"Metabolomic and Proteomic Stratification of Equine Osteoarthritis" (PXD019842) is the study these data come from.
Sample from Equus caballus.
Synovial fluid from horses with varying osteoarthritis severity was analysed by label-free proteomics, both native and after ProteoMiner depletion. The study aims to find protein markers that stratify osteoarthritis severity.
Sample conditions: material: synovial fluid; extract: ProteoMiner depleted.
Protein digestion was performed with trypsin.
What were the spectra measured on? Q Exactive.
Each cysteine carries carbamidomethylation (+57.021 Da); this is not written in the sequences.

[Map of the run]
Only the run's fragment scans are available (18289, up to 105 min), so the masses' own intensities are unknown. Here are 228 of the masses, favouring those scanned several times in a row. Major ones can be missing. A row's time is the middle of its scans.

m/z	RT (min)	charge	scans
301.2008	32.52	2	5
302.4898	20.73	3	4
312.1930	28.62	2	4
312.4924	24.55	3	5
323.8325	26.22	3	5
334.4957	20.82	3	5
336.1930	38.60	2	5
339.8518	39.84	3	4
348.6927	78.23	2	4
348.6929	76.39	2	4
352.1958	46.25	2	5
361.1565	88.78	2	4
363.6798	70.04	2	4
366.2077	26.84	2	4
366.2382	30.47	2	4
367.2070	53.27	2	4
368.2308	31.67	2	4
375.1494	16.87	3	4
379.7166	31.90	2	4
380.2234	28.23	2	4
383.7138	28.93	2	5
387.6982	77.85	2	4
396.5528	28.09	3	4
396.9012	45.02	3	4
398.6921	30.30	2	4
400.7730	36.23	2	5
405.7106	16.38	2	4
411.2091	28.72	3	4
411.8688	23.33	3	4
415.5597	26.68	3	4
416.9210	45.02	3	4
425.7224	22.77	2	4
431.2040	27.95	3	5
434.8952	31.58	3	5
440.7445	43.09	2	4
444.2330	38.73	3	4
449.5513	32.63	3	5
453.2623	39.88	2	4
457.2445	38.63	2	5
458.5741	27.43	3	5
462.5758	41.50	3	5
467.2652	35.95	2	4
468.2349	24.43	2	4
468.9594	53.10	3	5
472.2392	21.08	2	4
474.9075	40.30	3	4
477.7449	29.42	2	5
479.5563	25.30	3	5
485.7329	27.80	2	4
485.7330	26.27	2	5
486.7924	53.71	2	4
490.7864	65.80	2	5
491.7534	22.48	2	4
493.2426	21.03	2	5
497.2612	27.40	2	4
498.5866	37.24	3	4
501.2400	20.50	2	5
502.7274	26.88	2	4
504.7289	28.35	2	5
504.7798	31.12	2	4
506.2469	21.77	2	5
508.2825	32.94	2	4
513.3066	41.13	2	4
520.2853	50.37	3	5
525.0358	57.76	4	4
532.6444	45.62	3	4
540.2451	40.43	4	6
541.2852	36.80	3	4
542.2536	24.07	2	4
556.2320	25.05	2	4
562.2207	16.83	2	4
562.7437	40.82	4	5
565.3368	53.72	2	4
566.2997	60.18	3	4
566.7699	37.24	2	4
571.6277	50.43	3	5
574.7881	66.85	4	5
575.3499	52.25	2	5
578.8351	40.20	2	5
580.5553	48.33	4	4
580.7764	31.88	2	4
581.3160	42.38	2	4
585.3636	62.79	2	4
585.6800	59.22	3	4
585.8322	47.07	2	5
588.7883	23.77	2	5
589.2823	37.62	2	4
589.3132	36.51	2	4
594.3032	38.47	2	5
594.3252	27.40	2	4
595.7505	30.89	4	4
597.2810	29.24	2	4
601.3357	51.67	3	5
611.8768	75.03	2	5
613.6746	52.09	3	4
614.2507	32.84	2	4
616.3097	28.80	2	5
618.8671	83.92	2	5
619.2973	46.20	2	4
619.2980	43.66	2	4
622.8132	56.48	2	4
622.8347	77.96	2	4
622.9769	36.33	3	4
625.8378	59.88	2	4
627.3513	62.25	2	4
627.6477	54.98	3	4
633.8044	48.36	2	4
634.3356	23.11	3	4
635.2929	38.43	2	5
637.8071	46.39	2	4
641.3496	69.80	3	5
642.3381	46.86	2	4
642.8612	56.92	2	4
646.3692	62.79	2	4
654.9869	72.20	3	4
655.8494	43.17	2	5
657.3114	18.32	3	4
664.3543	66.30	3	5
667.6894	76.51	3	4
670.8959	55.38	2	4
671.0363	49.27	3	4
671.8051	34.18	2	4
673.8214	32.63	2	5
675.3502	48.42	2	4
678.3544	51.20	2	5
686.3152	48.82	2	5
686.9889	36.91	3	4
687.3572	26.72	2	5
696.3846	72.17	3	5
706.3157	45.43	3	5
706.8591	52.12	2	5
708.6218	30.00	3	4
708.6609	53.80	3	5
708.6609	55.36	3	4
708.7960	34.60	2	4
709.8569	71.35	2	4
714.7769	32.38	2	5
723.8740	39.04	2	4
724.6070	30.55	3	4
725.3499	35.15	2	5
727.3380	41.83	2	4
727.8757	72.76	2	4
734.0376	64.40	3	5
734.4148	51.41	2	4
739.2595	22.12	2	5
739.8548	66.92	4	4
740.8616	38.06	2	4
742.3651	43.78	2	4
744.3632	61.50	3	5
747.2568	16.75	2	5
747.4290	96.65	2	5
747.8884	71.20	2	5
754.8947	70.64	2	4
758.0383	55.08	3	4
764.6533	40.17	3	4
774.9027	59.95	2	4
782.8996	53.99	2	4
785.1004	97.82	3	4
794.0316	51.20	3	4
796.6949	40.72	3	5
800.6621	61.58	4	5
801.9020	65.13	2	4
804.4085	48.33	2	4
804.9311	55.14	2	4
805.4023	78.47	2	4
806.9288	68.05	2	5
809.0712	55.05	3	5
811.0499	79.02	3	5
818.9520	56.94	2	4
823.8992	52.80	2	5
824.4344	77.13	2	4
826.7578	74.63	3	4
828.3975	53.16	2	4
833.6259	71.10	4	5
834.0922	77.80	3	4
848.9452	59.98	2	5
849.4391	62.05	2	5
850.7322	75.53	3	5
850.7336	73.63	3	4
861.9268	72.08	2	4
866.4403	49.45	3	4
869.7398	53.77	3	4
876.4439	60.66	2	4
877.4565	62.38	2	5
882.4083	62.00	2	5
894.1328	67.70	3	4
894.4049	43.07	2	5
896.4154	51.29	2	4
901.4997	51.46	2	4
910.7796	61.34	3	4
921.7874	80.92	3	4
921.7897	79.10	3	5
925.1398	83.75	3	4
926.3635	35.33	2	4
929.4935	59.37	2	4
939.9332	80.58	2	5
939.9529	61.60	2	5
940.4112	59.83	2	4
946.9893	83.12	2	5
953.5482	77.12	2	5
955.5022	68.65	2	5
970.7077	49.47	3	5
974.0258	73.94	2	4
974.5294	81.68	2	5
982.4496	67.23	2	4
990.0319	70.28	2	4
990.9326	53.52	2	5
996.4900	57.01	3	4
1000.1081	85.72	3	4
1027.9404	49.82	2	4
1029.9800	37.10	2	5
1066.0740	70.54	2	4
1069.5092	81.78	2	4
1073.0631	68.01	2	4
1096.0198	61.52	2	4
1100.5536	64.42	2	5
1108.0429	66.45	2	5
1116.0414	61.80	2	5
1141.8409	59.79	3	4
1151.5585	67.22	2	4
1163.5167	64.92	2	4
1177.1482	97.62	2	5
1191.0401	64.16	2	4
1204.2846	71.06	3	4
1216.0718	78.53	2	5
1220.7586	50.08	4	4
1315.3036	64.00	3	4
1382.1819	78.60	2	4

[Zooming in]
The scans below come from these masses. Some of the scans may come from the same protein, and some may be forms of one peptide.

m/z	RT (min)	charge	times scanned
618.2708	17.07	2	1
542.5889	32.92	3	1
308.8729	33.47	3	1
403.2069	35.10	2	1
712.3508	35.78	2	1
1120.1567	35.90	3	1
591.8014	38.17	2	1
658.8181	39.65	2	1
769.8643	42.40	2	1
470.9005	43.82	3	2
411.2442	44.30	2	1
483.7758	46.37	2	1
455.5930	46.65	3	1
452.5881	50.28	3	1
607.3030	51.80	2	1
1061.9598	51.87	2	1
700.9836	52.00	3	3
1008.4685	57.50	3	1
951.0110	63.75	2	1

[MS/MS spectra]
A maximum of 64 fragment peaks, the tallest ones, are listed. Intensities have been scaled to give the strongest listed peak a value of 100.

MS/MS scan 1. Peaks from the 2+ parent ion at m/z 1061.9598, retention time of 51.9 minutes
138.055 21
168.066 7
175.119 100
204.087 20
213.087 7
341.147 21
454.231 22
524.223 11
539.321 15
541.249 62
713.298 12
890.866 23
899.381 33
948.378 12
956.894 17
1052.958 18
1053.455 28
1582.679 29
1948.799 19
Matched peaks: y1 (175.119), internal-PD (213.087), internal-PDQ (341.147), b4 (454.231), y4-17 (524.223), y4 (541.249), y6 (713.298), y15-17^2+ (890.866), y15^2+ (899.381), y16-17^2+ (948.378), y16^2+ (956.894), p-18^2+ (1052.958), p-17^2+ (1053.455), b14 (1582.679), b17 (1948.799)
Top hit: LPDQLPMTEFSEGDNHDR with a sodium ion in place of a proton (+21.982 Da) (unlocalised)
Match confidence: 40%

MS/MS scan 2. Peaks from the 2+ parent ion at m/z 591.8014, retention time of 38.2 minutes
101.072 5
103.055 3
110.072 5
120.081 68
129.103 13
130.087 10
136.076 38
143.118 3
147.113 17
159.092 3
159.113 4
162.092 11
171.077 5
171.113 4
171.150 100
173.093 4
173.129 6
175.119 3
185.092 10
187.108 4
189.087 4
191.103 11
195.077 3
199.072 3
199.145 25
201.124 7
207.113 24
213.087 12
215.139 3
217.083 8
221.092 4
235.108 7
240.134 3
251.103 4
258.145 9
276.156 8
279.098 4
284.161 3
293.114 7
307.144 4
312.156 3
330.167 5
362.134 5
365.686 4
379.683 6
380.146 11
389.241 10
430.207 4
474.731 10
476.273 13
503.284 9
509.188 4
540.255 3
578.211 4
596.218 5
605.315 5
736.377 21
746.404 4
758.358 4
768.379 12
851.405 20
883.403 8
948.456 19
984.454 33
Matched peaks: y1-18 (129.103), y1-17 (130.087), Y immonium (136.076), y1 (147.113), a2 (171.150), internal-VT-28 (173.129), internal-TD-28 (189.087), internal-TD-18 (199.072), b2 (199.145), internal-VT (201.124), internal-TD (217.083), internal-DY-28 (251.103), y2-18 (258.145), y2 (276.156), internal-DY (279.098), internal-YE (293.114), internal-ESL-18 (312.156), internal-ESL (330.167), internal-TDY-18 (362.134), internal-TDY (380.146), y3 (389.241), y4 (476.273), internal-TDYE (509.188), y5 (605.315), y6 (768.379), y7 (883.403), y8 (984.454)
Top hit: VVTDYESLEK
Match confidence: 99%

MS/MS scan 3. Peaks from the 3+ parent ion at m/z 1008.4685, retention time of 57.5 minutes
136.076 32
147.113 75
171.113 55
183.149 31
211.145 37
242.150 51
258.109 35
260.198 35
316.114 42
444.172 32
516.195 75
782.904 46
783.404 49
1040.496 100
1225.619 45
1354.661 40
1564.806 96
Matched peaks: Y immonium (136.076), y1 (147.113), b2 (171.113), internal-PL-28 (183.149), internal-PL (211.145), b3 (242.150), internal-GAE (258.109), y2 (260.198), internal-AED (316.114), internal-PDSTD (516.195), y13^2+ (782.904), y13^2+ 13C (783.404), y18^2+ (1040.496), y10 (1225.619), y11 (1354.661), y13 (1564.806)
Top hit: LGAEDAGSQDPDSTDPLESEAPRDYFLK
Match confidence: 90%

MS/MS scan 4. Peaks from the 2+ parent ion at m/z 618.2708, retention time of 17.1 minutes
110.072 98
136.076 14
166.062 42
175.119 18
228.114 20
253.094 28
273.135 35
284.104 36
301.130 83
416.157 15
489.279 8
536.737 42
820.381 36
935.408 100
Matched peaks: H immonium (110.072), Y immonium (136.076), y1 (175.119), internal-HD (253.094), a2 (273.135), b2 (301.130), b3 (416.157), y5 (489.279), y10^2+ (536.737), y8 (820.381), y9 (935.408)
Top hit: YHDSDEATAAR
Match confidence: 99%

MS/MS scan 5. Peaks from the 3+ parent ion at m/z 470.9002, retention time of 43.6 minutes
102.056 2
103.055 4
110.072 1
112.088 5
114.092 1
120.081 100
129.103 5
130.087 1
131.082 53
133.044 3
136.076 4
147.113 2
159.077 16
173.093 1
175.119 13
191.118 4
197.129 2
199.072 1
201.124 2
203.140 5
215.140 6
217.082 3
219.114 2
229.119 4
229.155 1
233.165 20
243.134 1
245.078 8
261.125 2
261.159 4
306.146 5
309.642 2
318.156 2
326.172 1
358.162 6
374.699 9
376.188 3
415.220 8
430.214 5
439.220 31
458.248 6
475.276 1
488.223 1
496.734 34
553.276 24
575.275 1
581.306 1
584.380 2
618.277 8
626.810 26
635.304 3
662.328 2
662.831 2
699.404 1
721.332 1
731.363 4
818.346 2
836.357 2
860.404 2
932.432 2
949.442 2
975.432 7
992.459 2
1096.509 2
Matched peaks: E immonium (102.056), R-17 immonium (112.088), F immonium (120.081), a2 (131.082), C(cam) immonium (133.044), b2 (159.077), y1 (175.119), internal-AF-28 (191.118), internal-ID-28 (201.124), internal-EL-28 (215.140), internal-DE-28 (217.082), internal-AF (219.114), internal-ID (229.119), internal-FI-28 (233.165), internal-EL (243.134), internal-DE (245.078), internal-FI (261.159), b3 (306.146), y5-17^2+ (309.642), y5^2+ (318.156), internal-IDE (358.162), y6^2+ (374.699), internal-FID (376.188), y7-18^2+ (430.214), y7^2+ (439.220), y4-17 (458.248), y4 (475.276), y8-17^2+ (488.223), y8^2+ (496.734), y9^2+ (553.276), y5-17 (618.277), y10^2+ (626.810), y5 (635.304), y11^2+ (662.328), y11^2+ 13C (662.831), y6-17 (731.363), y7-17 (860.404), b9-18 (975.432), y8 (992.459)
Top hit: SAFIDELCGSRR
Match confidence: 99%

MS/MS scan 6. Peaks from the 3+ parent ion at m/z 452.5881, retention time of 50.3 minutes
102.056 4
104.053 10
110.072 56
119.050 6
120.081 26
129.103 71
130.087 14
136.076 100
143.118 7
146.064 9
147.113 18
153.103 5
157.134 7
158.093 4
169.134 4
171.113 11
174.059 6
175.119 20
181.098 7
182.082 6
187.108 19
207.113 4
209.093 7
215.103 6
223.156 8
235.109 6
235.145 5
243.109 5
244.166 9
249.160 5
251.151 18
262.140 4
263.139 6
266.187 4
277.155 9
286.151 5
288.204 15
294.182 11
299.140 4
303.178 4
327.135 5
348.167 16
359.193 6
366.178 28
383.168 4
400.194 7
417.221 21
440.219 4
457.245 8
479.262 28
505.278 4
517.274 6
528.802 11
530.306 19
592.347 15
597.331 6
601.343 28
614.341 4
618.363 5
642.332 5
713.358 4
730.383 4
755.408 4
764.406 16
Matched peaks: H immonium (110.072), Y immonium (136.076), y1-17 (158.093), y1 (175.119), internal-YA-28 (207.113), a2 (223.156), internal-YA (235.109), internal-NQ (243.109), internal-IY-28 (249.160), b2 (251.151), internal-IY (277.155), y2-17 (286.151), y2 (303.178), b3-18 (348.167), b3 (366.178), y3-17 (400.194), y3 (417.221), b4 (479.262), y4 (530.306), b5 (592.347), y5 (601.343), b6 (755.408), y6 (764.406)
Top hit: HLDIIYAINQR
Match confidence: 99%

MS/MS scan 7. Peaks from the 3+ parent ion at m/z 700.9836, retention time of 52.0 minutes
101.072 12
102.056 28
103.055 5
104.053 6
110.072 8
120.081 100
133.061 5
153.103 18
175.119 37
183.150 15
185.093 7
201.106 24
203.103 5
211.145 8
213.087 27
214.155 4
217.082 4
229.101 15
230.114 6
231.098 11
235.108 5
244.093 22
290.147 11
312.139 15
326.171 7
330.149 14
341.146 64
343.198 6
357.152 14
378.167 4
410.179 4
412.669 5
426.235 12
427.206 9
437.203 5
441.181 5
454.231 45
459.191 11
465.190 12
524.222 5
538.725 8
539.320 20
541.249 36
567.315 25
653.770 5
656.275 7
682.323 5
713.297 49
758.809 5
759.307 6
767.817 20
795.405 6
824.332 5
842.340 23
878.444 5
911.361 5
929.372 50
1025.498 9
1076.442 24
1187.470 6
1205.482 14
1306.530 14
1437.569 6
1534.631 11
Matched peaks: Q immonium (101.072), E immonium (102.056), M immonium (104.053), H immonium (110.072), F immonium (120.081), y1 (175.119), a2 (183.150), internal-PD-28 (185.093), internal-PM-28 (201.106), internal-TE-28 (203.103), b2 (211.145), internal-PD (213.087), internal-SE (217.082), internal-PM (229.101), internal-TE (231.098), internal-FS (235.108), internal-DQ (244.093), y2 (290.147), internal-PMT-18 (312.139), b3 (326.171), internal-PMT (330.149), internal-PDQ (341.146), y6^2+ (357.152), internal-TEF (378.167), y3-17 (410.179), y7-18^2+ (412.669), a4 (426.235), y3 (427.206), b4-17 (437.203), b4 (454.231), internal-PMTE (459.191), y8^2+ (465.190), y4-17 (524.222), y9^2+ (538.725), a5 (539.320), y4 (541.249), b5 (567.315), y11^2+ (653.770), y5 (656.275), internal-PDQLPM (682.323), y6 (713.297), y13-18^2+ (758.809), y13-17^2+ (759.307), y13^2+ (767.817), b7 (795.405), y7-18 (824.332), y7 (842.340), b8-18 (878.444), y8-18 (911.361), y8 (929.372), b9 (1025.498), y9 (1076.442), y10-18 (1187.470), y10 (1205.482), y11 (1306.530), y12 (1437.569), y13 (1534.631)
Top hit: LPDQLPMTEFSEGDNHDR
Match confidence: 99%

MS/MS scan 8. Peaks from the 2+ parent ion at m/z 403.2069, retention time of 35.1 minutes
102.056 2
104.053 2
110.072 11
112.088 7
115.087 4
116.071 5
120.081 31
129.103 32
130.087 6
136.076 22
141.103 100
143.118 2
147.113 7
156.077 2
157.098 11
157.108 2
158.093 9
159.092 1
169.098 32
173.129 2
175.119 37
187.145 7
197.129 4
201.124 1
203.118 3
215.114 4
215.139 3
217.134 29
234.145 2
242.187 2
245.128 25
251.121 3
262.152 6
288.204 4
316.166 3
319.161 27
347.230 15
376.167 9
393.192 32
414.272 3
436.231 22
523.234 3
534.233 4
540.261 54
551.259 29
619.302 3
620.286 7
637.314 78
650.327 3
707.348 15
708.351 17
Matched peaks: M immonium (104.053), R-17 immonium (112.088), F immonium (120.081), a2 (141.103), y1-18 (157.108), y1-17 (158.093), b2 (169.098), y1 (175.119), internal-PF-28 (217.134), internal-PF (245.128), y2 (262.152), internal-APF (316.166), y5^2+ (319.161), y3-17 (376.167), y3 (393.192), y4-17 (523.234), y4 (540.261), y5-18 (619.302), y5-17 (620.286), y5 (637.314), y6 (708.351)
Top hit: PAPFMSR
Match confidence: 99%

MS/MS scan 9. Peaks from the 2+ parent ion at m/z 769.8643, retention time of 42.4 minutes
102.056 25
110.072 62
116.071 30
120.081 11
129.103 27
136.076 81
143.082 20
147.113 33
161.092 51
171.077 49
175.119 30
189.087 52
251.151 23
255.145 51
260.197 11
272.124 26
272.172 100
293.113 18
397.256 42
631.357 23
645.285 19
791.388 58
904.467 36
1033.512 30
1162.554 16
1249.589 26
Matched peaks: E immonium (102.056), H immonium (110.072), F immonium (120.081), y1-18 (129.103), y1 (147.113), a2 (161.092), b2-18 (171.077), b2 (189.087), internal-HL (251.151), y2 (260.197), b3-18 (272.124), y3 (397.256), y5 (631.357), y6 (791.388), y7 (904.467), y8 (1033.512), y9 (1162.554), y10 (1249.589)
Top hit: TSTSEEICSFHLK
Match confidence: 99%

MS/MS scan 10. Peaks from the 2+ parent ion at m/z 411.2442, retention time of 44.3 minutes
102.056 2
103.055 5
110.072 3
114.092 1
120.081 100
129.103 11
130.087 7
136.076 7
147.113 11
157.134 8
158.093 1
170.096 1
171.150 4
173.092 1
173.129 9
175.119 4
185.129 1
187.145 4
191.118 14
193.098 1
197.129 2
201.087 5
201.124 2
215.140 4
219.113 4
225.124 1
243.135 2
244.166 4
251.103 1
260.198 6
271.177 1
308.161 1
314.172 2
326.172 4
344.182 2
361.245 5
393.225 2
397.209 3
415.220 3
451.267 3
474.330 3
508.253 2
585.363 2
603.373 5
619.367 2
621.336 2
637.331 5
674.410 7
Matched peaks: E immonium (102.056), F immonium (120.081), y1-18 (129.103), y1-17 (130.087), y1 (147.113), internal-AE-28 (173.092), internal-LT-28 (187.145), a2 (191.118), internal-LT-18 (197.129), internal-AE (201.087), internal-LT (215.140), b2 (219.113), internal-EL-18 (225.124), internal-EL (243.135), y2 (260.198), internal-AEL (314.172), internal-ELT-18 (326.172), internal-ELT (344.182), y3 (361.245), internal-AELT (415.220), y4 (474.330), y5-18 (585.363), y5 (603.373), y6 (674.410)
Top hit: FAELTLK
Match confidence: 99%

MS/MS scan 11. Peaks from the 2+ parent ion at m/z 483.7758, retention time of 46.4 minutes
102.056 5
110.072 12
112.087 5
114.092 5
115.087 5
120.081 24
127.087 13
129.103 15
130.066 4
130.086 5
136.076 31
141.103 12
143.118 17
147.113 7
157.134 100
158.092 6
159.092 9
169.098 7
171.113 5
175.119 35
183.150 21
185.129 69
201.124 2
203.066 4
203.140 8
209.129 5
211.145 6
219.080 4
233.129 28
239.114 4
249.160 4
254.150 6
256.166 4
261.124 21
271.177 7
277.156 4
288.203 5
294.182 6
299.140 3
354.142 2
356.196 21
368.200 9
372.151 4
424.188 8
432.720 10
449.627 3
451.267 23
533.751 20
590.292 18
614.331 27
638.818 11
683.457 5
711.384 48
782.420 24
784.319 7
Matched peaks: R-17 immonium (112.087), Y immonium (136.076), internal-AP-28 (141.103), a2 (157.134), y1-17 (158.092), internal-AP (169.098), y1 (175.119), b2 (185.129), internal-PY-28 (233.129), internal-YL-28 (249.160), b3 (256.166), internal-PY (261.124), y2-17 (271.177), internal-YL (277.156), y2 (288.203), y5^2+ (356.196), internal-PYY (424.188), y3 (451.267), y4 (614.331), y5 (711.384), y6 (782.420)
Top hit: ALAPYYLR
Match confidence: 99%

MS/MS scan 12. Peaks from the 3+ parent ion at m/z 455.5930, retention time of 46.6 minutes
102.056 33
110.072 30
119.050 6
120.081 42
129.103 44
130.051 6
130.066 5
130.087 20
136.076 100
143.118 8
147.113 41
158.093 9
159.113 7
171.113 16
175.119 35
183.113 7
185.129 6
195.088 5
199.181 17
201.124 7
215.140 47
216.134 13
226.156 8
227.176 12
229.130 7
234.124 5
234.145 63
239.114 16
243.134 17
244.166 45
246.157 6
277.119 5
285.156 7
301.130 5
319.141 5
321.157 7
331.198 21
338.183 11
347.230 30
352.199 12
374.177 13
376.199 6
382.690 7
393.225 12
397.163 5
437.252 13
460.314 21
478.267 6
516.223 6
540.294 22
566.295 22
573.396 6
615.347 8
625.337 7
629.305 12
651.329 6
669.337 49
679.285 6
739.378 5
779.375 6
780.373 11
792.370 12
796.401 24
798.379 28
Matched peaks: H immonium (110.072), y1-18 (129.103), y1-17 (130.087), Y immonium (136.076), y1 (147.113), b2 (215.140), y2-18 (216.134), y2 (234.145), y3 (347.230), b3 (352.199), y4 (460.314), internal-THYN (516.223), y5 (573.396), b5 (629.305), b6 (792.370)
Top hit: ITHYNYLILSK
Match confidence: 99%

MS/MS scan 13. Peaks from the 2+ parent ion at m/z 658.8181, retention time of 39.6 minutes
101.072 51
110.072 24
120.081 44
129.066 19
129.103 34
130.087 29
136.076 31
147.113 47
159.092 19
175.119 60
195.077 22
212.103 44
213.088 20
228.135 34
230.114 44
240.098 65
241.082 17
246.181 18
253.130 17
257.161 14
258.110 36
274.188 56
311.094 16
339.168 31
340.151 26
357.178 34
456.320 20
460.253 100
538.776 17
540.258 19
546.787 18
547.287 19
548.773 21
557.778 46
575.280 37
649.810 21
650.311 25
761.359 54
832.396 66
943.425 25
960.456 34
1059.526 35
Matched peaks: a1 (101.072), W immonium (159.092), y1 (175.119), internal-VQ (228.135), a2 (230.114), b2-18 (240.098), b2-17 (241.082), y2-17 (257.161), b2 (258.110), y2 (274.188), b3-18 (339.168), b3-17 (340.151), b3 (357.178), y4 (460.253), y5 (575.280), p-18^2+ (649.810), p-18^2+ 13C (650.311), y6 (761.359), y7 (832.396), y8-17 (943.425), y8 (960.456), y9 (1059.526)
Top hit: QEVQAWDGEVR
Match confidence: 99%

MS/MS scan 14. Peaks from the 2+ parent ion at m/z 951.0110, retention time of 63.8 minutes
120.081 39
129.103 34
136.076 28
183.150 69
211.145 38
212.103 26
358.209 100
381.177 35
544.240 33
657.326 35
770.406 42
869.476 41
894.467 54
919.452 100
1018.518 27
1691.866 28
Matched peaks: F immonium (120.081), y1-18 (129.103), Y immonium (136.076), a2 (183.150), b2 (211.145), internal-PN (212.103), y3 (358.209), internal-PPGE (381.177), internal-PPGEY (544.240), b6 (657.326), b7 (770.406), y16^2+ (894.467), y8 (919.452), y9 (1018.518)
Top hit: LPPGEYIIVPSTFEPNK
Match confidence: 90%

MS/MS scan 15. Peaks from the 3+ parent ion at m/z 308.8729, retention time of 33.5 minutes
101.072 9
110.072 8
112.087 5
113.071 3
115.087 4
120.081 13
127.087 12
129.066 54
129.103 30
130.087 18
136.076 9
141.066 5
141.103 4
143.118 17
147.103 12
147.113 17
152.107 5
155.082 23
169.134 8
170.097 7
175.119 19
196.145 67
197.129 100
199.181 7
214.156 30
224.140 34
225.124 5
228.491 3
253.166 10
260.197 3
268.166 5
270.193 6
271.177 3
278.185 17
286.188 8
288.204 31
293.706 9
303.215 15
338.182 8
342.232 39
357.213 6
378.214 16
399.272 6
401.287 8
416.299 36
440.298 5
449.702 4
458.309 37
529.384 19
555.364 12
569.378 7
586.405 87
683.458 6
Matched peaks: a1 (101.072), R-17 immonium (112.087), y1-18 (129.103), y1-17 (130.087), y1 (147.113), a2 (214.156), b2-18 (224.140), b2-17 (225.124), y6^3+ (228.491), internal-IPG (268.166), y2-17 (286.188), y5^2+ (293.706), y2 (303.215), y6^2+ (342.232), b4-18 (378.214), y3-17 (399.272), y3 (416.299), internal-GLIR (440.298), y4 (529.384), y5-17 (569.378), y5 (586.405), y6 (683.458)
Top hit: QIPGLIRK
Match confidence: 99%

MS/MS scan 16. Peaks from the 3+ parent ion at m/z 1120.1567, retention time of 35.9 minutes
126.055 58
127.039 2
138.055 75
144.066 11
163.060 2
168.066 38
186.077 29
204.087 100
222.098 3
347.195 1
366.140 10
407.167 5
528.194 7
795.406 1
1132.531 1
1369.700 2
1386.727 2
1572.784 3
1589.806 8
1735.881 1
Matched peaks: no ion series assigned
Top hit: no confident match

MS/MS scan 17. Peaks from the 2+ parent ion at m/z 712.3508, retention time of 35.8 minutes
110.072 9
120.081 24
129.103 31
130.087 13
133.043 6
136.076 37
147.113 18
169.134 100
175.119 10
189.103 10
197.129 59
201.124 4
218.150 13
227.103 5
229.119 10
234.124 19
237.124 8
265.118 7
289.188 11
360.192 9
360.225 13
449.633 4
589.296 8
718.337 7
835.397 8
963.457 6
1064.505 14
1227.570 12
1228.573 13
Matched peaks: y1-18 (129.103), y1-17 (130.087), C(cam) immonium (133.043), Y immonium (136.076), y1 (147.113), a2 (169.134), b2 (197.129), y2-17 (201.124), y2 (218.150), internal-YT-28 (237.124), internal-YT (265.118), y3 (289.188), b3 (360.192), y4 (360.225), b5 (589.296), y8 (835.397), y9 (963.457), y10 (1064.505), y11 (1227.570), y11 13C (1228.573)
Top hit: PVYTQDCSLAAAK
Match confidence: 90%

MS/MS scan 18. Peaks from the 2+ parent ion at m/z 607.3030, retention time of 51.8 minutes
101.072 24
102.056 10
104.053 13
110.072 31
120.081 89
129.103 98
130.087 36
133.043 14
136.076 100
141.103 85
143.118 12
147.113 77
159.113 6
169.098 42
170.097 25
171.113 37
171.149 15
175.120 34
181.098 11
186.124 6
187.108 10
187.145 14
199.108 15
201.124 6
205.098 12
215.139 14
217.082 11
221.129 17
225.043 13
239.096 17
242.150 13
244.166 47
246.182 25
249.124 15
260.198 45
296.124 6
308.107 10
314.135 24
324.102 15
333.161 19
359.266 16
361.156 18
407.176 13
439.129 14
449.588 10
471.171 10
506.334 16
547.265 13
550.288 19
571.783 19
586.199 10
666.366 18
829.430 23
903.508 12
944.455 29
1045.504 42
Matched peaks: F immonium (120.081), y1-18 (129.103), y1-17 (130.087), C(cam) immonium (133.043), Y immonium (136.076), a2 (141.103), y1 (147.113), b2 (169.098), internal-PT-28 (171.113), internal-PT-18 (181.098), internal-PT (199.108), internal-TD (217.082), a3 (242.150), y2 (260.198), internal-PTD-18 (296.124), internal-CF (308.107), internal-PTD (314.135), internal-YC (324.102), y3 (359.266), internal-CFV (407.176), internal-DYC (439.129), internal-YCF (471.171), y4 (506.334), y9^2+ (571.783), internal-DYCF (586.199), y5 (666.366), y6 (829.430), y7 (944.455), y8 (1045.504)
Top hit: APTDYCFVLK
Match confidence: 99%

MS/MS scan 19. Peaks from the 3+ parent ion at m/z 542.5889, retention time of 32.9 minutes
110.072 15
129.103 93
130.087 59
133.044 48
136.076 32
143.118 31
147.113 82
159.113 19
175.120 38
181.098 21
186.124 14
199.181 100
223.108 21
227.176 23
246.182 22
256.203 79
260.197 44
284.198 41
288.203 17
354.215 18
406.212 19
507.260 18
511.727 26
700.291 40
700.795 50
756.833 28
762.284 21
Matched peaks: y1-18 (129.103), y1-17 (130.087), C(cam) immonium (133.044), y1 (147.113), a2 (199.181), b2 (227.176), y2 (246.182), y3 (406.212), y4 (507.260), y11^2+ (700.291), y11^2+ 13C (700.795), y12^2+ (756.833)
Top hit: ILTNCRDDMTCVK
Match confidence: 99%

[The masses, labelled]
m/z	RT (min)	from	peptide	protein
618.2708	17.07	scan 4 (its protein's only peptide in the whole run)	YHDSDEATAAR	DCTD (rests on one peptide)
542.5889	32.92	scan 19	ILTNCRDDMTCVK	4-trimethylaminobutyraldehyde dehydrogenase (A0A9L0S1T3)
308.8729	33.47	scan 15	QIPGLIRK	ECM1
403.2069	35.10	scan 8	PAPFMSR	ECM1
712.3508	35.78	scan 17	PVYTQDCSLAAAK	-
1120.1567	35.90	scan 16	unlabelled	-
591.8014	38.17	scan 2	VVTDYESLEK	a variant or close relative of Purine nucleoside phosphorylase (F7AZD1)
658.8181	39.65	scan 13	QEVQAWDGEVR	USP5
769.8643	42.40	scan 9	TSTSEEICSFHLK	Complement C5 (A0A9L0RMF3)
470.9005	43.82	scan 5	SAFIDELCGSRR	ECM1
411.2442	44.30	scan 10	FAELTLK	ALDH1L1
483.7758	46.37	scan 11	ALAPYYLR	HSPB6
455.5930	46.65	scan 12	ITHYNYLILSK	Complement C5 (A0A9L0RMF3)
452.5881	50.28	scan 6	HLDIIYAINQR	PYGB
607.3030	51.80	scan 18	APTDYCFVLK	APBB1IP
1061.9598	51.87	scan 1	LPDQLPMTEFSEGDNHDR, carrying a sodium ion in place of a proton (+21.982 Da) at an undetermined site (only a guess)	CLU, if the peptide is right
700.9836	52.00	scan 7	LPDQLPMTEFSEGDNHDR	CLU
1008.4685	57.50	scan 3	LGAEDAGSQDPDSTDPLESEAPRDYFLK	TRIM47
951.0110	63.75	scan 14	LPPGEYIIVPSTFEPNK	CAPN2

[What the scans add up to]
- Scans 5, 8 and 15: 3 peptides of Extracellular matrix protein 1 (ECM1, F6QYS3). These scans cover residues 153-159, 459-466 and 488-499 of its 562 residues.
- Scans 9 and 12: 2 peptides of Complement C5 (C5, A0A9L0RMF3). These scans cover residues 496-506 and 1368-1380 of its 1679 residues.